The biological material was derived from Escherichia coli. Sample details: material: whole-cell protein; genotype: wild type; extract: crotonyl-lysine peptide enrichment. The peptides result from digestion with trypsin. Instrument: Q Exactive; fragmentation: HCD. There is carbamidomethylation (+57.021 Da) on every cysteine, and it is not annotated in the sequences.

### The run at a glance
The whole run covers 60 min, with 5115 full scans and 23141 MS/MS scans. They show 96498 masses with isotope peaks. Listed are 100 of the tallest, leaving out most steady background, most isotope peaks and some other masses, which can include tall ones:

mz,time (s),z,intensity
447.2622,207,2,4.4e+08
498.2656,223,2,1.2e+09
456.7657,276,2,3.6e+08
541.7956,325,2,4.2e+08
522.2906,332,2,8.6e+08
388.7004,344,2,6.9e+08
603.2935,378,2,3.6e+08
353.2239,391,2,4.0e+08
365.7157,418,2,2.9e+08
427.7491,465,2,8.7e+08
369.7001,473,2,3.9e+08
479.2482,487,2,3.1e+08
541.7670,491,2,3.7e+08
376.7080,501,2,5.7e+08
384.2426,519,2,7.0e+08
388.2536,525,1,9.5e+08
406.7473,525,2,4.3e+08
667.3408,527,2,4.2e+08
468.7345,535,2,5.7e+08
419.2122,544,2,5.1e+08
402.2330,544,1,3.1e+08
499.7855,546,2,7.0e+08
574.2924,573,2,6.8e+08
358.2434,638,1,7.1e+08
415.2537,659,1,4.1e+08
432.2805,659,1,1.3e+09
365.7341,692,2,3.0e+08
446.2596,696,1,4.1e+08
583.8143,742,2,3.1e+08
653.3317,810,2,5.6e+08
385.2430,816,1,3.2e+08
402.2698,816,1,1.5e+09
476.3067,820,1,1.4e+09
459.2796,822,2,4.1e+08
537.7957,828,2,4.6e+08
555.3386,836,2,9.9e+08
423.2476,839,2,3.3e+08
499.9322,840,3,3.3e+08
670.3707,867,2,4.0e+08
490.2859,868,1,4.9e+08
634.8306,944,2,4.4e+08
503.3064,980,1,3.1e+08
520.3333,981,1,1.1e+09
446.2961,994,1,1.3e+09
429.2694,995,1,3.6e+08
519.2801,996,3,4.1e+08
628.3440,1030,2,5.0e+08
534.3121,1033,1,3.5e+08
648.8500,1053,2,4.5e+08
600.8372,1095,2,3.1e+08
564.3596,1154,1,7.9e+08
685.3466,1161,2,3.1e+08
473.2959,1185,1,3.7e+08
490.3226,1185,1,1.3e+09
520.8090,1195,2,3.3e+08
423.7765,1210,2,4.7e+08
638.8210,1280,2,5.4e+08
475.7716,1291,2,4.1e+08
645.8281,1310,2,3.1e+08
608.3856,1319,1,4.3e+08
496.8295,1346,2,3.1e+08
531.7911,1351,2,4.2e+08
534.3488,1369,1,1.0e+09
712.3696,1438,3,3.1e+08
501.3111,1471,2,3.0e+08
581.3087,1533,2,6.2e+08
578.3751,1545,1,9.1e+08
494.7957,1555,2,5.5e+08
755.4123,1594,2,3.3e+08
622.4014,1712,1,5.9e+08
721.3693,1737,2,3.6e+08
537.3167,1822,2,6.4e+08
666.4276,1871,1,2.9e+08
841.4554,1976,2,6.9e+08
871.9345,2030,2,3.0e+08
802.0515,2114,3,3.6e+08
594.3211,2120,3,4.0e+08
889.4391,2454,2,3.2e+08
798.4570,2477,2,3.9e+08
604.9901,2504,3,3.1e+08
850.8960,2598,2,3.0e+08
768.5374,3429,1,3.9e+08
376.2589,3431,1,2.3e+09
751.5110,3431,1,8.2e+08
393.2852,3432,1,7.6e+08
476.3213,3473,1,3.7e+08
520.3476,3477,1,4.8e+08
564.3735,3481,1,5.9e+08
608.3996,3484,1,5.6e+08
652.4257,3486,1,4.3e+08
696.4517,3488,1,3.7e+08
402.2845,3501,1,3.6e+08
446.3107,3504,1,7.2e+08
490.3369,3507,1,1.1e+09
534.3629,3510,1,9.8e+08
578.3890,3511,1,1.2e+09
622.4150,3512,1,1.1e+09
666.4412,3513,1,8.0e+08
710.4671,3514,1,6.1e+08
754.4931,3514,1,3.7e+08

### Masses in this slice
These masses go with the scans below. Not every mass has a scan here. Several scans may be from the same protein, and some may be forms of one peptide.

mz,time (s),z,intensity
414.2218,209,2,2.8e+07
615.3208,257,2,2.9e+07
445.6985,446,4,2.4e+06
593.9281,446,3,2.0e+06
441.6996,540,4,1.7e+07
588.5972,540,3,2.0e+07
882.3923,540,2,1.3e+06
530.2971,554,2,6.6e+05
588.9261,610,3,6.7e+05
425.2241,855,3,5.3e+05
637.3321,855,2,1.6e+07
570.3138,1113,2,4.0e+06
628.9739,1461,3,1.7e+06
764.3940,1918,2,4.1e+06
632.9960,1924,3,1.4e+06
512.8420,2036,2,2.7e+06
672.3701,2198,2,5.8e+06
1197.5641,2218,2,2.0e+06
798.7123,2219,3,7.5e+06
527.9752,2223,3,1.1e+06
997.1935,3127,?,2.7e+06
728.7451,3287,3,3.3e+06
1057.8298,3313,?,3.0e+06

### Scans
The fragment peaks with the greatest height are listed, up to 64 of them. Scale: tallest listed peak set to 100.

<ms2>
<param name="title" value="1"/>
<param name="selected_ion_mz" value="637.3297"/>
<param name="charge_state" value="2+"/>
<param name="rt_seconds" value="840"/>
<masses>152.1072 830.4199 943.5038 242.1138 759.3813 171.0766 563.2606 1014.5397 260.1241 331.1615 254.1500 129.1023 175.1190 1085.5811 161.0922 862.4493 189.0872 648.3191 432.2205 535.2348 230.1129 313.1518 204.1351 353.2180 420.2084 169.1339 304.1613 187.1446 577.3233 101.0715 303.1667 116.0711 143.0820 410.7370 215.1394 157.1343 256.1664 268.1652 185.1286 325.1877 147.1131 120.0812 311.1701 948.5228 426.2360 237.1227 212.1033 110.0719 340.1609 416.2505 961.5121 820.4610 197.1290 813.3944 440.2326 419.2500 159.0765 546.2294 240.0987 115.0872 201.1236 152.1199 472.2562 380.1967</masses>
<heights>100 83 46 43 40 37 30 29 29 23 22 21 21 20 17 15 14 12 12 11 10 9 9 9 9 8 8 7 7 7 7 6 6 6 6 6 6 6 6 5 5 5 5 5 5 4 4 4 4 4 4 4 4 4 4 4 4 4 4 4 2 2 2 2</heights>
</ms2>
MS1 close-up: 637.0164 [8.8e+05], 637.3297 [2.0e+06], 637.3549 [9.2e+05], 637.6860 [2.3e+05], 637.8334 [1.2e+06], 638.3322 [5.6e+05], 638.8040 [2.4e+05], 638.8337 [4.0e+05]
Interpretation: TSAALAK[Crotonyl]MQER - 99%
Protein: Acetyl-coenzyme A carboxylase carboxyl transferase subunit beta (accD, P0A9Q6)
Interpreted peaks:
| m/z | ion |
|---|---|
| 101.0715 | Imm-Q |
| 115.0872 | int(AA-CO) |
| 143.0820 | int(AA) |
| 157.1343 | int(AL-CO) |
| 159.0765 | int(SA) |
| 161.0922 | a(2) |
| 171.0766 | b(2)-H2O |
| 175.1190 | y(1) |
| 185.1286 | int(AL) |
| 189.0872 | b(2) |
| 212.1033 | int(SAA-H2O) |
| 230.1129 | int(SAA) |
| 242.1138 | b(3)-H2O |
| 256.1664 | int(AAL) |
| 260.1241 | b(3) |
| 268.1652 | int(AK[Crotonyl]) |
| 303.1667 | a(4) |
| 304.1613 | y(2) |
| 313.1518 | b(4)-H2O |
| 331.1615 | b(4) |
| 380.1967 | y(5)++ |
| 426.2360 | b(5)-H2O |
| 432.2205 | y(3) |
| 472.2562 | y(7)++ |
| 546.2294 | y(4)-NH3 |
| 563.2606 | y(4) |
| 759.3813 | y(5) |
| 813.3944 | y(6)-NH3 |
| 830.4199 | y(6) |
| 943.5038 | y(7) |
| 1014.5397 | y(8) |
| 1085.5811 | y(9) |

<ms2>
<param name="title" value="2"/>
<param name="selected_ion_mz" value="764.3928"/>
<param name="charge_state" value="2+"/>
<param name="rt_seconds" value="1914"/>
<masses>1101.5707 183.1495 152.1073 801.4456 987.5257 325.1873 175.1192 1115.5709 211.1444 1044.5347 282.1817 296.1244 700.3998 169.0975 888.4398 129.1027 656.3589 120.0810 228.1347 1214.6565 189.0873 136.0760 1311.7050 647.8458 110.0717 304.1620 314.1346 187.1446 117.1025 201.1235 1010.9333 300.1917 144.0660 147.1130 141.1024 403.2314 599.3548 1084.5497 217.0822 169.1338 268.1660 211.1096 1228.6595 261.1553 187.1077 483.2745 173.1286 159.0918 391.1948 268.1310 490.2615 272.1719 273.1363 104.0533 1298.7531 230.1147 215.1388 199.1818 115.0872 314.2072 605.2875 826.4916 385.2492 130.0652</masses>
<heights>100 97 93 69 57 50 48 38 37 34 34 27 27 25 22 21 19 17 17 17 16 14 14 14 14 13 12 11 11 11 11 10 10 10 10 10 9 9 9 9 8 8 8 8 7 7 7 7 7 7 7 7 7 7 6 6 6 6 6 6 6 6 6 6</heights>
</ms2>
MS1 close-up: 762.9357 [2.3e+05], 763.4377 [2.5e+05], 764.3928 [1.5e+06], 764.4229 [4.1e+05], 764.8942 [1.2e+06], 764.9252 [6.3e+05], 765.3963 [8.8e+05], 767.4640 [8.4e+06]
Interpretation: DTPINWTTK[Crotonyl]VER - 99%
Protein: Probable L,D-transpeptidase YbiS (ybiS, P0AAY0)
Interpreted peaks:
| m/z | ion |
|---|---|
| 159.0918 | Imm-W |
| 175.1192 | y(1) |
| 189.0873 | a(2) |
| 217.0822 | b(2) |
| 296.1244 | b(3)-H2O |
| 304.1620 | y(2) |
| 314.1346 | b(3) |
| 325.1873 | int(PIN) |
| 403.2314 | y(3) |
| 599.3548 | y(4) |
| 647.8458 | y(10)-NH3++ |
| 656.3589 | y(10)++ |
| 700.3998 | y(5) |
| 801.4456 | y(6) |
| 987.5257 | y(7) |
| 1084.5497 | y(8)-NH3 |
| 1101.5707 | y(8) |
| 1214.6565 | y(9) |
| 1311.7050 | y(10) |

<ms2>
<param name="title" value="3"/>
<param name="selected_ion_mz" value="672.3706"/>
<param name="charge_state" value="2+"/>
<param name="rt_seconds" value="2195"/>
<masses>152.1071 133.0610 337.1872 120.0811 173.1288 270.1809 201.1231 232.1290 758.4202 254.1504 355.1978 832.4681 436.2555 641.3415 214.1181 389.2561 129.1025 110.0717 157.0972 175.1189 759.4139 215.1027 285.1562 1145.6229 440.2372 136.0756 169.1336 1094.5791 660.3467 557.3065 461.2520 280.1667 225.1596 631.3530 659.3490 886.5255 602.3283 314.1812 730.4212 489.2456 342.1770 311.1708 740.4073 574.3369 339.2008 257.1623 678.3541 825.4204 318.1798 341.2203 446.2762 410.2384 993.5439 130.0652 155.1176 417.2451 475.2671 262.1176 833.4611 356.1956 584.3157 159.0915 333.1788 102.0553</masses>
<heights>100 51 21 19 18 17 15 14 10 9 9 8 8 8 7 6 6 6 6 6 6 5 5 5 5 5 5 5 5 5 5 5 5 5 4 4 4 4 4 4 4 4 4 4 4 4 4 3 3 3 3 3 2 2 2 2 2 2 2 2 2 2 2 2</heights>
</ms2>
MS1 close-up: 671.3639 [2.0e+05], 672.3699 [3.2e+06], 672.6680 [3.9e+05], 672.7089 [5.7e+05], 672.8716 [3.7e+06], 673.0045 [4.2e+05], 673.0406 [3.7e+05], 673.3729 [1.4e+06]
Interpretation: RAIRESAQGAGAR isolated at M+1 - 25% or AK[Crotonyl]AAFGQAVREK - 10% or something else - 65%
More than one sequence is compatible with the scan.
Interpreted peaks under the best match:
| m/z | ion |
|---|---|
| 102.0553 | Imm-E |
| 175.1189 | y(1) |

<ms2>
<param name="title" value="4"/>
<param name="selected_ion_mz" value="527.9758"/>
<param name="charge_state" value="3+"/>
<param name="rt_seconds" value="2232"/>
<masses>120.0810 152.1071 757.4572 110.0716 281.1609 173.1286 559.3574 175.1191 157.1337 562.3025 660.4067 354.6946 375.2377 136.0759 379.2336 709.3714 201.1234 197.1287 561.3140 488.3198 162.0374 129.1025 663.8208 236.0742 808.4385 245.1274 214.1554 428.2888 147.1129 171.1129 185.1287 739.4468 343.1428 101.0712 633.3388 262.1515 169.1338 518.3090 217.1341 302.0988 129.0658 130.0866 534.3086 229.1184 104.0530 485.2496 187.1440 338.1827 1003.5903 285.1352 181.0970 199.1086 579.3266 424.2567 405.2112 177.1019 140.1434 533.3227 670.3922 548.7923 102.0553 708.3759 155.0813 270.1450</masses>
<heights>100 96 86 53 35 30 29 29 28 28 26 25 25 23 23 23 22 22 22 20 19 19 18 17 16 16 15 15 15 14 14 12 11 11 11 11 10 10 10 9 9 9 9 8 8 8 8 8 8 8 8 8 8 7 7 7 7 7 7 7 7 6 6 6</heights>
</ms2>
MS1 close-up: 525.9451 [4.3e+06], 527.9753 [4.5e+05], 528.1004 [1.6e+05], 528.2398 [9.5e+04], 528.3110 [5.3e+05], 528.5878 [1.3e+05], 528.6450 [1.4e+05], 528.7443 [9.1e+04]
Interpretation: QISLHFVPTAILSR - 99%
Protein: Molybdopterin adenylyltransferase (mog, P0AF04)
Interpreted peaks:
| m/z | ion |
|---|---|
| 101.0712 | a(1) |
| 110.0716 | Imm-H |
| 120.0810 | Imm-F |
| 157.1337 | int(AI-CO) |
| 169.1338 | int(VP-CO) |
| 171.1129 | int(PT-CO) |
| 173.1286 | int(IS-CO) |
| 175.1191 | y(1) |
| 181.0970 | int(PT-H2O) |
| 185.1287 | int(AI) |
| 197.1287 | int(VP) |
| 199.1086 | int(PT) |
| 201.1234 | int(IS) |
| 214.1554 | a(2) |
| 245.1274 | y(2)-NH3 |
| 262.1515 | y(2) |
| 270.1450 | int(PTA) |
| 281.1609 | b(5)-H2O++ |
| 285.1352 | int(HF) |
| 338.1827 | int(SLH) |
| 354.6946 | b(6)-H2O++ |
| 375.2377 | y(3) |
| 379.2336 | y(7)++ |
| 424.2567 | b(4)-H2O |
| 485.2496 | int(SLHF) |
| 488.3198 | y(4) |
| 559.3574 | y(5) |
| 561.3140 | b(5)-H2O |
| 562.3025 | b(5)-NH3 |
| 579.3266 | b(5) |
| 660.4067 | y(6) |
| 709.3714 | b(6)-NH3 |
| 739.4468 | y(7)-H2O |
| 757.4572 | y(7) |
| 808.4385 | b(7)-NH3 |
| 1003.5903 | y(9) |

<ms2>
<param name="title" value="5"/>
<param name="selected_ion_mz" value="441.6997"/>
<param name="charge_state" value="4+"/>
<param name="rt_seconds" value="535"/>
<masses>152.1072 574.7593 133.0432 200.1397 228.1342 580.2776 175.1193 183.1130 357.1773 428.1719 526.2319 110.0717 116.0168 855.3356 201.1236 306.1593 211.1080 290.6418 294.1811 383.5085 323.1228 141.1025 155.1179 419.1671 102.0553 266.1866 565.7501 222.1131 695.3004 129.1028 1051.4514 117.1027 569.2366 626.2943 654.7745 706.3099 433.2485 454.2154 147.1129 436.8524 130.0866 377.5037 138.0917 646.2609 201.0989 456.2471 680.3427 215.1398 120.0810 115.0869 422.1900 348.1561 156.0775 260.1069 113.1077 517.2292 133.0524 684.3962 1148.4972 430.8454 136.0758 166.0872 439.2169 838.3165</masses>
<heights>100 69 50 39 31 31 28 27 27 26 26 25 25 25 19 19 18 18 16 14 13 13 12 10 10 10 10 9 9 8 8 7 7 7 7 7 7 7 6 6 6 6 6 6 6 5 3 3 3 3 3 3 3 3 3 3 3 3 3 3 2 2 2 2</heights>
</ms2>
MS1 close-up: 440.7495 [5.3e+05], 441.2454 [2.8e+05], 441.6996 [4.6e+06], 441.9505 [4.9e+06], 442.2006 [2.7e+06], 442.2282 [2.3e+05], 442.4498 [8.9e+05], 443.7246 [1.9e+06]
Interpretation: NLEVCPK[Crotonyl]CDHHMR - 99%
Protein: Acetyl-coenzyme A carboxylase carboxyl transferase subunit beta (accD, P0A9Q6)
Interpreted peaks:
| m/z | ion |
|---|---|
| 102.0553 | Imm-E |
| 110.0717 | Imm-H |
| 133.0432 | Imm-C(cam) |
| 175.1193 | y(1) |
| 200.1397 | a(2) |
| 211.1080 | b(2)-NH3 |
| 222.1131 | y(3)++ |
| 228.1342 | b(2) |
| 260.1069 | int(VC) |
| 266.1866 | int(PK[Crotonyl]-CO) |
| 290.6418 | y(4)++ |
| 294.1811 | int(PK[Crotonyl]) |
| 306.1593 | y(2) |
| 348.1561 | y(5)++ |
| 357.1773 | b(3) |
| 383.5085 | y(8)+++ |
| 419.1671 | y(6)-H2O++ |
| 428.1719 | y(6)++ |
| 436.8524 | y(9)+++ |
| 439.2169 | b(4)-NH3 |
| 454.2154 | int(CPK[Crotonyl]) |
| 456.2471 | b(4) |
| 517.2292 | y(7)-H2O++ |
| 526.2319 | y(7)++ |
| 565.7501 | y(8)-H2O++ |
| 569.2366 | int(PK[Crotonyl]CD) |
| 574.7593 | y(8)++ |
| 580.2776 | y(4) |
| 646.2609 | y(9)-NH3++ |
| 654.7745 | y(9)++ |
| 695.3004 | y(5) |
| 838.3165 | y(6)-NH3 |
| 855.3356 | y(6) |
| 1051.4514 | y(7) |

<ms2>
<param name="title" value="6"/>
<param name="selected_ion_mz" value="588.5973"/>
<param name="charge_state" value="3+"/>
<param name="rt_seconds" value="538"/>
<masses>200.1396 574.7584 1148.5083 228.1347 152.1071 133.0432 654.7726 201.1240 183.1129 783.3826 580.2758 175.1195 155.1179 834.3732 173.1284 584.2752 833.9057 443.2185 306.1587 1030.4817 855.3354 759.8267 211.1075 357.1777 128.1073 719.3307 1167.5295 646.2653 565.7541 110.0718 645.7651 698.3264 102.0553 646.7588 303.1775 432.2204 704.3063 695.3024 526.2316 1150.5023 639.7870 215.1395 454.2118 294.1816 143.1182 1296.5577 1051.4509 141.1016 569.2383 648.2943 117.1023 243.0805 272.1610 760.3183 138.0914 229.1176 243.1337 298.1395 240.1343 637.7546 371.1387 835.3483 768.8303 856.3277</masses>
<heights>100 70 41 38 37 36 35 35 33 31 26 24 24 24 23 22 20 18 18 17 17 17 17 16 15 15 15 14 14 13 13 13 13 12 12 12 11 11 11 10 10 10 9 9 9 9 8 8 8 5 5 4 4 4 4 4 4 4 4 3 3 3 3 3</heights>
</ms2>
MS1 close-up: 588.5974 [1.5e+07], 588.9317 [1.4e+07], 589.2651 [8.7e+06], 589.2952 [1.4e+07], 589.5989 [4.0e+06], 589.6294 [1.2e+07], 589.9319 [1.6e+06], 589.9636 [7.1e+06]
The same neutral mass as scan 5, in a different charge state and at about the same time. Shared peaks include scan 5's y(2), y(4), y(5), y(6), y(7), y(7)++, y(8)++ and y(9)++.
Interpretation: NLEVCPK[Crotonyl]CDHHMR - 99%
Protein: Acetyl-coenzyme A carboxylase carboxyl transferase subunit beta (accD, P0A9Q6)
Interpreted peaks:
| m/z | ion |
|---|---|
| 102.0553 | Imm-E |
| 110.0718 | Imm-H |
| 133.0432 | Imm-C(cam) |
| 175.1195 | y(1) |
| 200.1396 | a(2) |
| 201.1240 | int(EV-CO) |
| 211.1075 | b(2)-NH3 |
| 215.1395 | int(LE-CO) |
| 228.1347 | b(2) |
| 229.1176 | int(EV) |
| 243.1337 | int(LE) |
| 294.1816 | int(PK[Crotonyl]) |
| 306.1587 | y(2) |
| 357.1777 | b(3) |
| 443.2185 | y(3) |
| 454.2118 | int(CPK[Crotonyl]) |
| 526.2316 | y(7)++ |
| 565.7541 | y(8)-H2O++ |
| 569.2383 | int(PK[Crotonyl]CD) |
| 574.7584 | y(8)++ |
| 580.2758 | y(4) |
| 645.7651 | y(9)-H2O++ |
| 646.2653 | y(9)-NH3++ |
| 654.7726 | y(9)++ |
| 695.3024 | y(5) |
| 704.3063 | y(10)++ |
| 759.8267 | y(11)-H2O++ |
| 760.3183 | y(11)-NH3++ |
| 768.8303 | y(11)++ |
| 855.3354 | y(6) |
| 1051.4509 | y(7) |
| 1148.5083 | y(8) |

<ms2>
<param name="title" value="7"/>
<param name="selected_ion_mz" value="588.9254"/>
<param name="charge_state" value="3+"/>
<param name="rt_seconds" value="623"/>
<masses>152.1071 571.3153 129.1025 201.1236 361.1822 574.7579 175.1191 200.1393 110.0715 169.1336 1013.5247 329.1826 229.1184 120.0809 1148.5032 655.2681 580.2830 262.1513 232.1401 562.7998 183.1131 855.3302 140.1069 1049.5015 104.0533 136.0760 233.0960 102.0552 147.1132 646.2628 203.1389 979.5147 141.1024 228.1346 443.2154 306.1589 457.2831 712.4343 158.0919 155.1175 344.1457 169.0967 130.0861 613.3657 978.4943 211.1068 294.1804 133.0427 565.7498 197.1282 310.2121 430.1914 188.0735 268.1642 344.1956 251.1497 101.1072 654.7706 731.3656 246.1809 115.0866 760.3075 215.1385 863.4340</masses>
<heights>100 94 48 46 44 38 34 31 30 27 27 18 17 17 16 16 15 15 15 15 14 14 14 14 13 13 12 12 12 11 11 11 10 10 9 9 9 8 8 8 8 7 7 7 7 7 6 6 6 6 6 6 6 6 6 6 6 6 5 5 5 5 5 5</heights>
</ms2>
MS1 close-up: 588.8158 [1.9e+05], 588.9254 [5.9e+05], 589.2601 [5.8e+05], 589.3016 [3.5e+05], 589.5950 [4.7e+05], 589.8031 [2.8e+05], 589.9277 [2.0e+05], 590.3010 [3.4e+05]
Against scan 6, this peptide measures about 0.98 Da heavier. The peaks in common include that scan's y(1), y(2), y(3), y(4), y(6), y(8), y(8)++ and y(9)++. Moved by the same mass: scan 6's b(2) to 229.1184.
Interpretation: N[Deamidated]LEVCPK[Crotonyl]CDHHMR - 85% or something else - 15%
Protein: Acetyl-coenzyme A carboxylase carboxyl transferase subunit beta (accD, P0A9Q6)
Interpreted peaks:
| m/z | ion |
|---|---|
| 102.0552 | Imm-E |
| 104.0533 | Imm-M |
| 110.0715 | Imm-H |
| 133.0427 | Imm-C(cam) |
| 158.0919 | y(1)-NH3 |
| 175.1191 | y(1) |
| 201.1236 | a(2) |
| 211.1068 | b(2)-H2O |
| 229.1184 | b(2) |
| 306.1589 | y(2) |
| 443.2154 | y(3) |
| 565.7498 | y(8)-H2O++ |
| 574.7579 | y(8)++ |
| 580.2830 | y(4) |
| 646.2628 | y(9)-NH3++ |
| 654.7706 | y(9)++ |
| 760.3075 | y(11)-NH3++ |
| 855.3302 | y(6) |
| 1148.5032 | y(8) |

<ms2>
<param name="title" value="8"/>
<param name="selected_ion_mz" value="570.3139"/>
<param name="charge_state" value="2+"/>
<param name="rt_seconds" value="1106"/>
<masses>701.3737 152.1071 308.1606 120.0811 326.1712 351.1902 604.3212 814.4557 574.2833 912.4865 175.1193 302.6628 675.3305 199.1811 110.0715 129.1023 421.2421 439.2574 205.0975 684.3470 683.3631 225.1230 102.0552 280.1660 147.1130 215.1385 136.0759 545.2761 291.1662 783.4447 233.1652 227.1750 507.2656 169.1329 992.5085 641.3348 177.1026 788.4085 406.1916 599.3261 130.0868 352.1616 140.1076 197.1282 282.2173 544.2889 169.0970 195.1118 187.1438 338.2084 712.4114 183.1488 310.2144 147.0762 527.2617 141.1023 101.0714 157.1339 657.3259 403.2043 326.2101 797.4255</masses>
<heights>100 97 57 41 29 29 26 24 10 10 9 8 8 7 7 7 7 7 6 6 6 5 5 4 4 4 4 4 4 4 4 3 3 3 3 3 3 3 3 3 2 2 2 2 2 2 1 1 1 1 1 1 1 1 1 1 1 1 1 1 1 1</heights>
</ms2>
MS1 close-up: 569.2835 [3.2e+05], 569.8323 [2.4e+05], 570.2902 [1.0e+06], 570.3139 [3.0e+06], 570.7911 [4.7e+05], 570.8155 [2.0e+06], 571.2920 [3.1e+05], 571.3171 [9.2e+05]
Interpretation: EK[Crotonyl]LPPGFQR - 99%
Protein: Acetyl-coenzyme A carboxylase carboxyl transferase subunit beta (accD, P0A9Q6)
Interpreted peaks:
| m/z | ion |
|---|---|
| 101.0714 | Imm-Q |
| 102.0552 | a(1) |
| 120.0811 | Imm-F |
| 175.1193 | y(1) |
| 177.1026 | int(GF-CO) |
| 195.1118 | int(PP) |
| 205.0975 | int(GF) |
| 282.2173 | int(K[Crotonyl]L-CO) |
| 302.6628 | y(5)++ |
| 308.1606 | b(2)-H2O |
| 310.2144 | int(K[Crotonyl]L) |
| 326.1712 | b(2) |
| 351.1902 | y(6)++ |
| 421.2421 | b(3)-H2O |
| 439.2574 | b(3) |
| 507.2656 | y(4) |
| 527.2617 | int(PPGFQ) |
| 604.3212 | y(5) |
| 684.3470 | y(6)-NH3 |
| 701.3737 | y(6) |
| 797.4255 | y(7)-NH3 |
| 814.4557 | y(7) |

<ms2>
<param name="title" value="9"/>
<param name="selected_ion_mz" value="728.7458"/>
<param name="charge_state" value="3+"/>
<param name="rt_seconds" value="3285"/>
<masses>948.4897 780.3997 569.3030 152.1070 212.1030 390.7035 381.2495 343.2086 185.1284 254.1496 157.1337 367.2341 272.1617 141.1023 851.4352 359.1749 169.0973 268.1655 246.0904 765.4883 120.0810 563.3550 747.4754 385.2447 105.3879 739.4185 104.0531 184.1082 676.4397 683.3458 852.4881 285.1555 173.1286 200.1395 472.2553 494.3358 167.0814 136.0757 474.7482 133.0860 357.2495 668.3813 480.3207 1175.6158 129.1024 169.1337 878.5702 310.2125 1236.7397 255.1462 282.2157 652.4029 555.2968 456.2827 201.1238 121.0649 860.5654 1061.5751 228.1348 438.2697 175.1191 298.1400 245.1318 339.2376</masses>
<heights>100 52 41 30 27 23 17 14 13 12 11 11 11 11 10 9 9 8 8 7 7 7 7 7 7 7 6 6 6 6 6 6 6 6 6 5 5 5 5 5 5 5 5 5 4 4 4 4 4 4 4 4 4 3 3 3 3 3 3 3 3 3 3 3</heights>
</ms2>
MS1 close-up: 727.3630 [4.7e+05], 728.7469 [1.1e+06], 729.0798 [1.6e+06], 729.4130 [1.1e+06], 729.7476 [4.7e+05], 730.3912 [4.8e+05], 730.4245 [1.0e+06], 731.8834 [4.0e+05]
Interpretation: LASILAK[Crotonyl]LMNLPAPNPEAPR - 98%
Protein: Acetyl-coenzyme A carboxylase carboxyl transferase subunit beta (accD, P0A9Q6)
Interpreted peaks:
| m/z | ion |
|---|---|
| 104.0531 | Imm-M |
| 141.1023 | int(PA-CO) |
| 157.1337 | a(2) |
| 169.0973 | int(PA) |
| 173.1286 | int(SI-CO) |
| 175.1191 | y(1) |
| 184.1082 | int(PN-CO) |
| 185.1284 | b(2) |
| 200.1395 | int(NL-CO) |
| 201.1238 | int(SI) |
| 212.1030 | int(PN) |
| 228.1348 | int(NL) |
| 245.1318 | int(LM) |
| 246.0904 | int(MN) |
| 254.1496 | b(3)-H2O |
| 255.1462 | y(2)-NH3 |
| 268.1655 | int(AK[Crotonyl]) |
| 272.1617 | b(3) |
| 282.2157 | int(K[Crotonyl]L-CO) |
| 285.1555 | y(5)++ |
| 298.1400 | int(PEA) |
| 310.2125 | int(K[Crotonyl]L) |
| 343.2086 | y(3) |
| 357.2495 | a(4) |
| 359.1749 | int(LMN) |
| 367.2341 | b(4)-H2O |
| 381.2495 | int(LAK[Crotonyl]) |
| 385.2447 | b(4) |
| 390.7035 | y(7)++ |
| 472.2553 | y(4) |
| 474.7482 | y(9)++ |
| 480.3207 | b(5)-H2O |
| 494.3358 | int(ILAK[Crotonyl]) |
| 555.2968 | int(K[Crotonyl]LMN) |
| 569.3030 | y(5) |
| 683.3458 | y(6) |
| 747.4754 | b(7)-H2O |
| 765.4883 | b(7) |
| 780.3997 | y(7) |
| 851.4352 | y(8) |
| 860.5654 | b(8)-H2O |
| 878.5702 | b(8) |
| 948.4897 | y(9) |
| 1061.5751 | y(10) |
| 1175.6158 | y(11) |
| 1236.7397 | b(11) |

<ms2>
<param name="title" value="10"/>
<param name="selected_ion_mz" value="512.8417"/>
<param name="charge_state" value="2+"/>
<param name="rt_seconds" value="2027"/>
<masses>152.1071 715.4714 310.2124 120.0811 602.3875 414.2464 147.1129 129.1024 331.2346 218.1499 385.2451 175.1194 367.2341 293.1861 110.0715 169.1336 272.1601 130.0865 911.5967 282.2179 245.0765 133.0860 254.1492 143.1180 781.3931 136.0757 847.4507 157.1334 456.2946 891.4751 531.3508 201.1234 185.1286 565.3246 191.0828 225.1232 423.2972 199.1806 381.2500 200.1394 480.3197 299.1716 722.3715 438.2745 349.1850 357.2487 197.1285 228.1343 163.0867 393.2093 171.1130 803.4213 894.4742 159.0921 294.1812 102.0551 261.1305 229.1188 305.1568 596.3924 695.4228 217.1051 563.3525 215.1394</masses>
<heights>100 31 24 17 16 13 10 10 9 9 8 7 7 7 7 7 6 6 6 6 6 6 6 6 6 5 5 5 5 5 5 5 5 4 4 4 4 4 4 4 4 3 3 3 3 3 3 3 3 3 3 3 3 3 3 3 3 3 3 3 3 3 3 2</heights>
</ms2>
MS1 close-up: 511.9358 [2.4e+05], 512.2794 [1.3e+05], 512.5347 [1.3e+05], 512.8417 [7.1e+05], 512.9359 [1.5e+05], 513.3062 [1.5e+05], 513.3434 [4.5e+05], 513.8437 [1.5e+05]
Interpretation: LK[Crotonyl]LASILAK - 99%
Protein: Acetyl-coenzyme A carboxylase carboxyl transferase subunit beta (accD, P0A9Q6)
Interpreted peaks:
| m/z | ion |
|---|---|
| 129.1024 | y(1)-H2O |
| 130.0865 | y(1)-NH3 |
| 147.1129 | y(1) |
| 200.1394 | y(2)-H2O |
| 201.1234 | y(2)-NH3 |
| 218.1499 | y(2) |
| 254.1492 | int(LAS-H2O) |
| 272.1601 | int(LAS) |
| 282.2179 | a(2) |
| 293.1861 | b(2)-NH3 |
| 310.2124 | b(2) |
| 331.2346 | y(3) |
| 381.2500 | int(K[Crotonyl]LA) |
| 385.2451 | int(LASI) |
| 423.2972 | b(3) |
| 531.3508 | y(5) |
| 563.3525 | b(5)-H2O |
| 602.3875 | y(6) |
| 715.4714 | y(7) |
| 911.5967 | y(8) |

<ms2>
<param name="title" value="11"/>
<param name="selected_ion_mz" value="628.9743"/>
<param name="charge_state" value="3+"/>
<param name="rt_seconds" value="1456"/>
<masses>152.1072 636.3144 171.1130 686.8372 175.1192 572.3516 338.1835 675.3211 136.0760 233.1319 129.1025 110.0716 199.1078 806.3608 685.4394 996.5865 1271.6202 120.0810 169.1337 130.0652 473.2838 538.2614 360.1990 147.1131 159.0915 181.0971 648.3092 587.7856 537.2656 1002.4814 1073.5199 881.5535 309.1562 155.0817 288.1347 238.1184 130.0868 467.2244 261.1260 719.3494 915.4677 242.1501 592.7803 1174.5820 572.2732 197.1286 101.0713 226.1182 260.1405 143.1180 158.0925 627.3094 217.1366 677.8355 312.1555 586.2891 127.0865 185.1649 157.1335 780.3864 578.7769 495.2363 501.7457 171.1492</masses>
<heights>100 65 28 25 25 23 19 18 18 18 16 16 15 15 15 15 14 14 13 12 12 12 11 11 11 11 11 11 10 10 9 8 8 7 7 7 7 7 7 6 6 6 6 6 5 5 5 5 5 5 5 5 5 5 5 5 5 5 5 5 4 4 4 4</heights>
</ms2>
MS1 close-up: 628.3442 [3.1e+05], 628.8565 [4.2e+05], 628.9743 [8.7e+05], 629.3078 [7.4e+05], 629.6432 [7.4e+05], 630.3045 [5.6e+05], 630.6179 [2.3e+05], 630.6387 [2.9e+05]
Interpretation: AGPTWTPTAK[Crotonyl]MHAEYR - 99%
Protein: Probable L,D-transpeptidase YbiS (ybiS, P0AAY0)
Interpreted peaks:
| m/z | ion |
|---|---|
| 101.0713 | a(2) |
| 110.0716 | Imm-H |
| 127.0865 | int(GP-CO) |
| 136.0760 | Imm-Y |
| 155.0817 | int(GP) |
| 158.0925 | y(1)-NH3 |
| 159.0915 | Imm-W |
| 171.1130 | int(PT-CO) |
| 175.1192 | y(1) |
| 181.0971 | int(PT-H2O) |
| 199.1078 | int(PT) |
| 226.1182 | b(3) |
| 260.1405 | int(TW-CO) |
| 288.1347 | int(TW) |
| 309.1562 | b(4)-H2O |
| 338.1835 | y(2) |
| 467.2244 | y(3) |
| 495.2363 | b(5)-H2O |
| 501.7457 | y(7)++ |
| 537.2656 | y(8)++ |
| 538.2614 | y(4) |
| 578.7769 | y(9)-H2O++ |
| 586.2891 | y(14)+++ |
| 587.7856 | y(9)++ |
| 627.3094 | y(10)-H2O++ |
| 636.3144 | y(10)++ |
| 675.3211 | y(5) |
| 677.8355 | y(11)-H2O++ |
| 686.8372 | y(11)++ |
| 806.3608 | y(6) |
| 1002.4814 | y(7) |
| 1073.5199 | y(8) |
| 1271.6202 | y(10) |

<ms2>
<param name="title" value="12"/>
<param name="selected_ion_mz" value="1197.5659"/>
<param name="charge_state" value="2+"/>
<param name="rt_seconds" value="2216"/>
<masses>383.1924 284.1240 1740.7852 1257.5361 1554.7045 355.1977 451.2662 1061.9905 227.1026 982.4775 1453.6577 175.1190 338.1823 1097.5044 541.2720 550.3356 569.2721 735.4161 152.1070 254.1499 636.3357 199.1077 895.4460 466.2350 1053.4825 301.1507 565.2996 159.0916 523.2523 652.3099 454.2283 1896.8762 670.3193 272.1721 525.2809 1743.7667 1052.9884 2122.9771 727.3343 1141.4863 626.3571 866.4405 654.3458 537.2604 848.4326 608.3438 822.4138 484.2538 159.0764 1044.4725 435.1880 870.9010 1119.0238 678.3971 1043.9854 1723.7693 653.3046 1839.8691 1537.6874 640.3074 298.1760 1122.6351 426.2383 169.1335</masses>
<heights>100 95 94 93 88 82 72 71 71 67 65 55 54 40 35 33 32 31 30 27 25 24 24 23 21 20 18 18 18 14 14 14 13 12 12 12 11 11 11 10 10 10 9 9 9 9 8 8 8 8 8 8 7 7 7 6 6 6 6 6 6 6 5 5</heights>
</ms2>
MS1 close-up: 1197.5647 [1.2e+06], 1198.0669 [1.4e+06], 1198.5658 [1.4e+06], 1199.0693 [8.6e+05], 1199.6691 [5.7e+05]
Interpretation: ASIPEGVWTK[Crotonyl]CDSCGQVLYR - 99%
Protein: Acetyl-coenzyme A carboxylase carboxyl transferase subunit beta (accD, P0A9Q6)
Interpreted peaks:
| m/z | ion |
|---|---|
| 159.0764 | b(2) |
| 159.0916 | Imm-W |
| 175.1190 | y(1) |
| 199.1077 | int(PE-CO) |
| 227.1026 | int(PE) |
| 254.1499 | b(3)-H2O |
| 284.1240 | int(PEG) |
| 298.1760 | int(TK[Crotonyl]) |
| 338.1823 | y(2) |
| 383.1924 | int(PEGV) |
| 451.2662 | y(3) |
| 484.2538 | int(WTK[Crotonyl]) |
| 550.3356 | y(4) |
| 569.2721 | int(PEGVW) |
| 636.3357 | b(7)-H2O |
| 640.3074 | b(11)-H2O++ |
| 654.3458 | b(7) |
| 670.3193 | int(PEGVWT) |
| 678.3971 | y(5) |
| 727.3343 | y(11)++ |
| 735.4161 | y(6) |
| 822.4138 | b(8)-H2O |
| 870.9010 | y(13)++ |
| 895.4460 | y(7) |
| 982.4775 | y(8) |
| 1052.9884 | y(17)-H2O++ |
| 1053.4825 | y(17)-NH3++ |
| 1061.9905 | y(17)++ |
| 1097.5044 | y(9) |
| 1257.5361 | y(10) |
| 1453.6577 | y(11) |
| 1537.6874 | y(12)-NH3 |
| 1554.7045 | y(12) |
| 1723.7693 | y(13)-NH3 |
| 1740.7852 | y(13) |
| 1839.8691 | y(14) |
| 1896.8762 | y(15) |
| 2122.9771 | y(17) |

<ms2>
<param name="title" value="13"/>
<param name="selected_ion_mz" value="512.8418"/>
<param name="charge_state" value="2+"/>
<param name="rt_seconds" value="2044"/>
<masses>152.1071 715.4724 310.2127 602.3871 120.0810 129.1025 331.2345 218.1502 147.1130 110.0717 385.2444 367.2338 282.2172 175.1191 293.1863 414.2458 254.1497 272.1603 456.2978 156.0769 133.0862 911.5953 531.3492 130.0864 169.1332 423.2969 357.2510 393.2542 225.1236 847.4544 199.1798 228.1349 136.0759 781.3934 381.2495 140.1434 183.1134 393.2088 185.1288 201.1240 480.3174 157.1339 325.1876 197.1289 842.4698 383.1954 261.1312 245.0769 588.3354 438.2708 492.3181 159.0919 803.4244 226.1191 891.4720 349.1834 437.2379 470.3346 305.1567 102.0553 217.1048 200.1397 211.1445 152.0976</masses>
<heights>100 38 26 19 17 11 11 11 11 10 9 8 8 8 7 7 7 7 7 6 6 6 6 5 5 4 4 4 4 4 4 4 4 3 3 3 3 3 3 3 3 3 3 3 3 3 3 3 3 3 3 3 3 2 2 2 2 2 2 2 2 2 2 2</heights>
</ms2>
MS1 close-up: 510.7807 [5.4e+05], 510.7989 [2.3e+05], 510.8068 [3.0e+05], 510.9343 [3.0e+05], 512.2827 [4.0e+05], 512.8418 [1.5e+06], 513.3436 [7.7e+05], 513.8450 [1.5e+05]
The same precursor as scan 10 and at about the same time. Shared peaks include scan 10's b(3), y(1), y(2), y(3), y(5), y(6), y(7) and y(8).
Interpretation: LK[Crotonyl]LASILAK - 99%
Protein: Acetyl-coenzyme A carboxylase carboxyl transferase subunit beta (accD, P0A9Q6)
Interpreted peaks:
| m/z | ion |
|---|---|
| 129.1025 | y(1)-H2O |
| 130.0864 | y(1)-NH3 |
| 147.1130 | y(1) |
| 200.1397 | y(2)-H2O |
| 201.1240 | y(2)-NH3 |
| 218.1502 | y(2) |
| 254.1497 | int(LAS-H2O) |
| 272.1603 | int(LAS) |
| 282.2172 | a(2) |
| 293.1863 | b(2)-NH3 |
| 310.2127 | b(2) |
| 331.2345 | y(3) |
| 381.2495 | int(K[Crotonyl]LA) |
| 385.2444 | int(LASI) |
| 423.2969 | b(3) |
| 456.2978 | y(8)++ |
| 531.3492 | y(5) |
| 602.3871 | y(6) |
| 715.4724 | y(7) |
| 911.5953 | y(8) |

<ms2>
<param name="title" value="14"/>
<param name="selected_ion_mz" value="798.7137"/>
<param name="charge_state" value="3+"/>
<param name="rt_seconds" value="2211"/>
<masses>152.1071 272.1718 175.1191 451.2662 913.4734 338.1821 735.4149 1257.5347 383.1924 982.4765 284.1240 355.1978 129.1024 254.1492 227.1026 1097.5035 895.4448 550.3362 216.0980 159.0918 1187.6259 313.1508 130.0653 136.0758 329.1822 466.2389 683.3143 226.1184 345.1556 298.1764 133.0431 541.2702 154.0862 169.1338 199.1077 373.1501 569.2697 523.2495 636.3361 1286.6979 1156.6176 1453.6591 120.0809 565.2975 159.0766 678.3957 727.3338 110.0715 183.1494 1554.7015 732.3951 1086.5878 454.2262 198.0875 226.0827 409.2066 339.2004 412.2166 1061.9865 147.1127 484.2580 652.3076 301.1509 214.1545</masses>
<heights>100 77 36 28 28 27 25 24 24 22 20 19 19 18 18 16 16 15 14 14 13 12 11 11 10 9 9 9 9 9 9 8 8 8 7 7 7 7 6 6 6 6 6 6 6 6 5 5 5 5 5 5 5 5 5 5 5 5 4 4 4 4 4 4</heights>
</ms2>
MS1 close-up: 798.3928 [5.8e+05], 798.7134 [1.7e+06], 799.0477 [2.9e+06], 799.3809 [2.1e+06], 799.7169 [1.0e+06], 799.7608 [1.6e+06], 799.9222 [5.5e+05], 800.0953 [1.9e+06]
Same neutral mass as scan 12, at another charge and at about the same time. Recurring here: scan 12's y(7), y(8), y(9), y(10), y(11), y(11)++, y(12) and y(17)++.
Interpretation: ASIPEGVWTK[Crotonyl]CDSCGQVLYR - 99%
Protein: Acetyl-coenzyme A carboxylase carboxyl transferase subunit beta (accD, P0A9Q6)
Interpreted peaks:
| m/z | ion |
|---|---|
| 133.0431 | Imm-C(cam) |
| 136.0758 | Imm-Y |
| 159.0766 | b(2) |
| 159.0918 | Imm-W |
| 175.1191 | y(1) |
| 254.1492 | b(3)-H2O |
| 284.1240 | int(PEG) |
| 298.1764 | int(SIP) |
| 338.1821 | y(2) |
| 383.1924 | int(PEGV) |
| 451.2662 | y(3) |
| 484.2580 | int(WTK[Crotonyl]) |
| 550.3362 | y(4) |
| 569.2697 | int(PEGVW) |
| 636.3361 | b(7)-H2O |
| 678.3957 | y(5) |
| 727.3338 | y(11)++ |
| 735.4149 | y(6) |
| 895.4448 | y(7) |
| 982.4765 | y(8) |
| 1061.9865 | y(17)++ |
| 1097.5035 | y(9) |
| 1257.5347 | y(10) |
| 1453.6591 | y(11) |
| 1554.7015 | y(12) |

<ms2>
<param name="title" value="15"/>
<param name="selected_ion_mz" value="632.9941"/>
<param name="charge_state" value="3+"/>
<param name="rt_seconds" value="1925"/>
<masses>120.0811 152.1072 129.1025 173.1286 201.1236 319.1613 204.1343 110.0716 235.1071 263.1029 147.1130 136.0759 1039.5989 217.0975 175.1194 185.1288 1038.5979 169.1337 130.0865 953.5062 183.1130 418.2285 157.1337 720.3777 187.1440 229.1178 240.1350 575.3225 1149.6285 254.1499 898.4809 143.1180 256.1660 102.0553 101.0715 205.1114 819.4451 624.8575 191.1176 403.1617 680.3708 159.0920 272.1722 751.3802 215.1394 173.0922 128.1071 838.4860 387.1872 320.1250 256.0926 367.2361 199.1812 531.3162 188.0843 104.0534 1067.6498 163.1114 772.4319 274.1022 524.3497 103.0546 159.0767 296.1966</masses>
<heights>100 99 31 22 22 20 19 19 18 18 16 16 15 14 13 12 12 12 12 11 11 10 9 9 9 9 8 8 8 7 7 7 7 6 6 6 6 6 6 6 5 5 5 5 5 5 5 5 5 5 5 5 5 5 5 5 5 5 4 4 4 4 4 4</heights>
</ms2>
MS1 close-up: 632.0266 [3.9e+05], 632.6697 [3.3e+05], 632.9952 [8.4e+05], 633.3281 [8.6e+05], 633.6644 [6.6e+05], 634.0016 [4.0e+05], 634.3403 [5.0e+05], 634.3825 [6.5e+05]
Interpretation: unassigned

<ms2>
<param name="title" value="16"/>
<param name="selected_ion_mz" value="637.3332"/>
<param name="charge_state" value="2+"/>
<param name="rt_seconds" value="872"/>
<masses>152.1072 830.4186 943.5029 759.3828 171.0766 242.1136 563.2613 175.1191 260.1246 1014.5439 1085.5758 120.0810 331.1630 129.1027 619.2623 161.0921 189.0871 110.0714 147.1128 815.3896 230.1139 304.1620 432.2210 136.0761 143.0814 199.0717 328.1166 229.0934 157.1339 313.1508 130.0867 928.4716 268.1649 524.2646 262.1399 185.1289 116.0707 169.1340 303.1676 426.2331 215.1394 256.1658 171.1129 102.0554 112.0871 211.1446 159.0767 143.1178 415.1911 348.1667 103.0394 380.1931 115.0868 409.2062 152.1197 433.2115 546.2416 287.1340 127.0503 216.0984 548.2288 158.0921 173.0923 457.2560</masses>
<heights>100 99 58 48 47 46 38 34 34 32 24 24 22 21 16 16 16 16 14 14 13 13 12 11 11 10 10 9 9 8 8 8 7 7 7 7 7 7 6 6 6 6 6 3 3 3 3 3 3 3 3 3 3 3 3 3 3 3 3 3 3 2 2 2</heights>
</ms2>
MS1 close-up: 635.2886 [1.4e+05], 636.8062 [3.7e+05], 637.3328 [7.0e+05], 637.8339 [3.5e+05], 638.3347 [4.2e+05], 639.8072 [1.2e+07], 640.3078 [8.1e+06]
The same precursor as scan 1. Recurring here: that scan's y(3), y(4), y(5), y(5)++, y(6), y(7), y(8) and y(9).
Interpretation: TSAALAK[Crotonyl]MQER - 99%
Protein: Acetyl-coenzyme A carboxylase carboxyl transferase subunit beta (accD, P0A9Q6)
Interpreted peaks:
| m/z | ion |
|---|---|
| 102.0554 | Imm-E |
| 112.0871 | Imm-R-NH3 |
| 115.0868 | int(AA-CO) |
| 143.0814 | int(AA) |
| 157.1339 | int(AL-CO) |
| 158.0921 | y(1)-NH3 |
| 159.0767 | int(SA) |
| 161.0921 | a(2) |
| 171.0766 | b(2)-H2O |
| 175.1191 | y(1) |
| 185.1289 | int(AL) |
| 189.0871 | b(2) |
| 230.1139 | int(SAA) |
| 242.1136 | b(3)-H2O |
| 256.1658 | int(AAL) |
| 260.1246 | b(3) |
| 268.1649 | int(AK[Crotonyl]) |
| 287.1340 | y(2)-NH3 |
| 303.1676 | a(4) |
| 304.1620 | y(2) |
| 313.1508 | b(4)-H2O |
| 331.1630 | b(4) |
| 380.1931 | y(5)++ |
| 415.1911 | y(3)-NH3 |
| 426.2331 | b(5)-H2O |
| 432.2210 | y(3) |
| 563.2613 | y(4) |
| 759.3828 | y(5) |
| 830.4186 | y(6) |
| 943.5029 | y(7) |
| 1014.5439 | y(8) |
| 1085.5758 | y(9) |

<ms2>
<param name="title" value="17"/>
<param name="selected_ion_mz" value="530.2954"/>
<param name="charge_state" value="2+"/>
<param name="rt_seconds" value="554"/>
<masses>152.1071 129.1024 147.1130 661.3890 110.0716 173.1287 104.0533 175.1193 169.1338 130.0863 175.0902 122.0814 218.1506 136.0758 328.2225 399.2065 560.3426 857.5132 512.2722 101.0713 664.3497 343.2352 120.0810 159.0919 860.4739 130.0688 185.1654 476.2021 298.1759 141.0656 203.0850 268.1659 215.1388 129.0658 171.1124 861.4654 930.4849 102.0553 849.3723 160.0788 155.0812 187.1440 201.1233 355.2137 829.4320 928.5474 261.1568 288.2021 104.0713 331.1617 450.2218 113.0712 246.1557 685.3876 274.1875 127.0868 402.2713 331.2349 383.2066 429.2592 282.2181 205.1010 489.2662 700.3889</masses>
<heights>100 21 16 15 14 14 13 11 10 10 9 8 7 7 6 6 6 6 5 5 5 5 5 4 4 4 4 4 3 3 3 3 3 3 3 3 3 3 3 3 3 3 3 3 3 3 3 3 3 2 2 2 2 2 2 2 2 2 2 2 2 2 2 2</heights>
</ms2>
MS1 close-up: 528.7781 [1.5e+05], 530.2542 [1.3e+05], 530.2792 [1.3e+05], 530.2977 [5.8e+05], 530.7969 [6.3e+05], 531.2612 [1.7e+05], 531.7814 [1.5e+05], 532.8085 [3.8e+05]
Interpretation: MAK[Crotonyl]TSAALAK - 90%
Protein: Acetyl-coenzyme A carboxylase carboxyl transferase subunit beta (accD, P0A9Q6)
Interpreted peaks:
| m/z | ion |
|---|---|
| 104.0533 | Imm-M |
| 129.1024 | y(1)-H2O |
| 130.0863 | y(1)-NH3 |
| 147.1130 | y(1) |
| 175.0902 | a(2) |
| 201.1233 | y(2)-NH3 |
| 203.0850 | b(2) |
| 218.1506 | y(2) |
| 331.1617 | int(TSAA) |
| 331.2349 | y(3) |
| 399.2065 | b(3) |
| 402.2713 | y(4) |
| 429.2592 | y(8)++ |
| 560.3426 | y(6) |
| 661.3890 | y(7) |
| 857.5132 | y(8) |
| 928.5474 | y(9) |

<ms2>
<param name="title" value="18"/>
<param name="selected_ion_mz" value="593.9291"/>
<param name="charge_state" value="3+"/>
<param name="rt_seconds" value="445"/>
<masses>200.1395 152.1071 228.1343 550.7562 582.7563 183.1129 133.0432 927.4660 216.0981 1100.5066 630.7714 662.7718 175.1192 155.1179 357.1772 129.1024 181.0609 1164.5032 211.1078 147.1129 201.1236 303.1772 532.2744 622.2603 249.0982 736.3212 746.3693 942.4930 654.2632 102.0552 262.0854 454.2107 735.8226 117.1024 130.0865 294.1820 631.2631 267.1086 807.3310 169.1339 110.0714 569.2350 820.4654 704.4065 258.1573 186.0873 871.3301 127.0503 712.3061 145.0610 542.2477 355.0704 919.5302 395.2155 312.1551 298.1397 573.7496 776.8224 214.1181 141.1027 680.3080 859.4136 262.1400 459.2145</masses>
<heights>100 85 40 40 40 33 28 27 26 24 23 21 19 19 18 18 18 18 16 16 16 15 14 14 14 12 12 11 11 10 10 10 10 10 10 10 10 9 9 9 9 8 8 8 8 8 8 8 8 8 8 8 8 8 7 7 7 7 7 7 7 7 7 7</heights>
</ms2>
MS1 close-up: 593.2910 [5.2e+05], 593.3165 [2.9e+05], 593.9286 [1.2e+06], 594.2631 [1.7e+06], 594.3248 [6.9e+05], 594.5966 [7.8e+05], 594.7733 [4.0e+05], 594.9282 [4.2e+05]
Relative to scan 6, this peptide measures about 16.00 Da heavier. Recurring here: scan 6's b(2), b(3) and y(1). Shifted by that mass, divided by the ion's charge: scan 6's y(3) to 459.2145, y(6) to 871.3301, y(8) to 1164.5032, y(8)++ to 582.7563, y(9)++ to 662.7718.
Interpretation: NLEVCPK[Crotonyl]CDHHM[Oxidation]R - 99%
Protein: Acetyl-coenzyme A carboxylase carboxyl transferase subunit beta (accD, P0A9Q6)
Interpreted peaks:
| m/z | ion |
|---|---|
| 102.0552 | Imm-E |
| 110.0714 | Imm-H |
| 133.0432 | Imm-C(cam) |
| 175.1192 | y(1) |
| 200.1395 | a(2) |
| 211.1078 | b(2)-NH3 |
| 228.1343 | b(2) |
| 258.1573 | y(2)-CH4SO |
| 357.1772 | b(3) |
| 395.2155 | y(3)-CH4SO |
| 454.2107 | int(CPK[Crotonyl]) |
| 459.2145 | y(3) |
| 532.2744 | y(4)-CH4SO |
| 550.7562 | y(8)-CH4SO++ |
| 573.7496 | y(8)-H2O++ |
| 582.7563 | y(8)++ |
| 630.7714 | y(9)-CH4SO++ |
| 654.2632 | y(9)-NH3++ |
| 662.7718 | y(9)++ |
| 680.3080 | y(10)-CH4SO++ |
| 712.3061 | y(10)++ |
| 776.8224 | y(11)++ |
| 807.3310 | y(6)-CH4SO |
| 871.3301 | y(6) |
| 1100.5066 | y(8)-CH4SO |
| 1164.5032 | y(8) |

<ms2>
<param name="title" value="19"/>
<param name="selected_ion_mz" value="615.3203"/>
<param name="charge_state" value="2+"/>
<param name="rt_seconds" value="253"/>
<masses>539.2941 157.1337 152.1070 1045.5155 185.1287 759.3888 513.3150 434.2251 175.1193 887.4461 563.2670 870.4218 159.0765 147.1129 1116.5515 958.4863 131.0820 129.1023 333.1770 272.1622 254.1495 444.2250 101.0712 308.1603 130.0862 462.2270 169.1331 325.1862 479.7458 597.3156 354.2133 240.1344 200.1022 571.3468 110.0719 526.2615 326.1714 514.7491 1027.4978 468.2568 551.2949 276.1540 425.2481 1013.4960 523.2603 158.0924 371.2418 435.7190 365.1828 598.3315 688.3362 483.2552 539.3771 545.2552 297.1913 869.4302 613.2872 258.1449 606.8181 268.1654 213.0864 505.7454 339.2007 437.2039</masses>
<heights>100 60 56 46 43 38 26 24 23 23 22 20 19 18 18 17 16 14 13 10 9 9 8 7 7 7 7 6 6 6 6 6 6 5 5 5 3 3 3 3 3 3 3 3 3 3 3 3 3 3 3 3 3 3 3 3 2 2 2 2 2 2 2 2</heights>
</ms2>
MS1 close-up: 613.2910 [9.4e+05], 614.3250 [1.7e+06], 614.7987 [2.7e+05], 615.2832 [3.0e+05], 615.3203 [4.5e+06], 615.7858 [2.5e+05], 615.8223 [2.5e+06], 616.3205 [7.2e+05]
Interpretation: LASAQK[Crotonyl]ETGEK - 99%
Protein: Acetyl-coenzyme A carboxylase carboxyl transferase subunit beta (accD, P0A9Q6)
Interpreted peaks:
| m/z | ion |
|---|---|
| 101.0712 | Imm-Q |
| 129.1023 | y(1)-H2O |
| 130.0862 | y(1)-NH3 |
| 131.0820 | int(AS-CO) |
| 147.1129 | y(1) |
| 157.1337 | a(2) |
| 159.0765 | int(AS) |
| 185.1287 | b(2) |
| 200.1022 | int(AQ) |
| 254.1495 | b(3)-H2O |
| 258.1449 | y(2)-H2O |
| 272.1622 | b(3) |
| 276.1540 | y(2) |
| 308.1603 | int(K[Crotonyl]E-H2O) |
| 325.1862 | b(4)-H2O |
| 326.1714 | int(K[Crotonyl]E) |
| 333.1770 | y(3) |
| 434.2251 | y(4) |
| 444.2250 | y(7)++ |
| 479.7458 | y(8)++ |
| 483.2552 | int(SAQK[Crotonyl]) |
| 514.7491 | y(9)-NH3++ |
| 523.2603 | y(9)++ |
| 545.2552 | y(5)-H2O |
| 563.2670 | y(5) |
| 759.3888 | y(6) |
| 869.4302 | y(7)-H2O |
| 870.4218 | y(7)-NH3 |
| 887.4461 | y(7) |
| 958.4863 | y(8) |
| 1027.4978 | y(9)-H2O |
| 1045.5155 | y(9) |
| 1116.5515 | y(10) |

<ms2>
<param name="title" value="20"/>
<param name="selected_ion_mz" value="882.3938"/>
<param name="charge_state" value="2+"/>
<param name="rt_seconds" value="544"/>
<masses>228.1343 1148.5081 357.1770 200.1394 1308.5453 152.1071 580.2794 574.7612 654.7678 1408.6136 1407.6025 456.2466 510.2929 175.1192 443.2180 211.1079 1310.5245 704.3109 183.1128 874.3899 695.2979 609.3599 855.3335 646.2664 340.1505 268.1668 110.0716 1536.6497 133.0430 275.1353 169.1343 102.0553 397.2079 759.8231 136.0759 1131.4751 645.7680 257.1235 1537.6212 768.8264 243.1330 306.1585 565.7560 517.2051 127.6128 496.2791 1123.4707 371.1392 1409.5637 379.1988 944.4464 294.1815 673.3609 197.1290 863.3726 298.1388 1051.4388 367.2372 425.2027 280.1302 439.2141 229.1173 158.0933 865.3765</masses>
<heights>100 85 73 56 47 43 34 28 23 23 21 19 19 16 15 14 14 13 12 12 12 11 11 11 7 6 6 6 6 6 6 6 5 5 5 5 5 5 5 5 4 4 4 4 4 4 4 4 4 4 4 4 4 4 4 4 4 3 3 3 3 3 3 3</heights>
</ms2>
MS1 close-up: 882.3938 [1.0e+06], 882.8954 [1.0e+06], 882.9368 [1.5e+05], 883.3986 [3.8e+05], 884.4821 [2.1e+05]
Same neutral mass as scan 6, at another charge and at about the same time. Shared peaks include scan 6's y(5), y(6), y(7), y(8), y(8)++, y(9)++, y(10)++ and y(11)++.
Interpretation: NLEVCPK[Crotonyl]CDHHMR - 99%
Protein: Acetyl-coenzyme A carboxylase carboxyl transferase subunit beta (accD, P0A9Q6)
Interpreted peaks:
| m/z | ion |
|---|---|
| 102.0553 | Imm-E |
| 110.0716 | Imm-H |
| 133.0430 | Imm-C(cam) |
| 158.0933 | y(1)-NH3 |
| 175.1192 | y(1) |
| 200.1394 | a(2) |
| 211.1079 | b(2)-NH3 |
| 228.1343 | b(2) |
| 229.1173 | int(EV) |
| 243.1330 | int(LE) |
| 294.1815 | int(PK[Crotonyl]) |
| 306.1585 | y(2) |
| 340.1505 | b(3)-NH3 |
| 357.1770 | b(3) |
| 439.2141 | b(4)-NH3 |
| 443.2180 | y(3) |
| 456.2466 | b(4) |
| 565.7560 | y(8)-H2O++ |
| 574.7612 | y(8)++ |
| 580.2794 | y(4) |
| 645.7680 | y(9)-H2O++ |
| 646.2664 | y(9)-NH3++ |
| 654.7678 | y(9)++ |
| 695.2979 | y(5) |
| 704.3109 | y(10)++ |
| 759.8231 | y(11)-H2O++ |
| 768.8264 | y(11)++ |
| 855.3335 | y(6) |
| 1051.4388 | y(7) |
| 1131.4751 | y(8)-NH3 |
| 1148.5081 | y(8) |
| 1308.5453 | y(9) |
| 1407.6025 | y(10) |
| 1408.6136 | y(10) iso1 |
| 1536.6497 | y(11) |

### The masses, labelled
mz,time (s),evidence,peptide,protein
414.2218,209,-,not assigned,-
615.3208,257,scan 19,LASAQK[Crotonyl]ETGEK,accD
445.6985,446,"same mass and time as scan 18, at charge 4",NLEVCPK[Crotonyl]CDHHM[Oxidation]R,accD
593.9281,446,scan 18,NLEVCPK[Crotonyl]CDHHM[Oxidation]R,accD
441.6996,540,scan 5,NLEVCPK[Crotonyl]CDHHMR,accD
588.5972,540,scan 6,NLEVCPK[Crotonyl]CDHHMR,accD
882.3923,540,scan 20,NLEVCPK[Crotonyl]CDHHMR,accD
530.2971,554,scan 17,MAK[Crotonyl]TSAALAK,accD
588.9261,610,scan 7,N[Deamidated]LEVCPK[Crotonyl]CDHHMR,accD
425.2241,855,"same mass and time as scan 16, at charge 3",TSAALAK[Crotonyl]MQER,accD
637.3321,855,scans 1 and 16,TSAALAK[Crotonyl]MQER,accD
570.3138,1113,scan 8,EK[Crotonyl]LPPGFQR,accD
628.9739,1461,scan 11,AGPTWTPTAK[Crotonyl]MHAEYR,ybiS
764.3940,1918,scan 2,DTPINWTTK[Crotonyl]VER,ybiS
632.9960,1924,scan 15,not assigned,-
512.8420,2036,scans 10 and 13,LK[Crotonyl]LASILAK,accD
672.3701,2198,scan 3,RAIRESAQGAGAR isolated at M+1 (only a guess),-
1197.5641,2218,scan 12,ASIPEGVWTK[Crotonyl]CDSCGQVLYR,accD
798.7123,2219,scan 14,ASIPEGVWTK[Crotonyl]CDSCGQVLYR,accD
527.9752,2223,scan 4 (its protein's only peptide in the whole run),QISLHFVPTAILSR,mog (rests on one peptide)
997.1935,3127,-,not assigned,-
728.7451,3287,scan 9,LASILAK[Crotonyl]LMNLPAPNPEAPR,accD
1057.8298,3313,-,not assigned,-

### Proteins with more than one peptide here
- Scans 1, 5, 6, 7, 8, 9, 10, 12, 13, 14, 16, 17, 18, 19 and 20: 8 peptides of Acetyl-coenzyme A carboxylase carboxyl transferase subunit beta (accD, P0A9Q6). These scans cover residues 17-36, 42-54, 95-105, 177-190, 239-247 and 268-289 of its 304 residues.
- Scans 2 and 11: 2 peptides of Probable L,D-transpeptidase YbiS (ybiS, P0AAY0). These scans cover residues 133-144 and 147-162 of its 306 residues.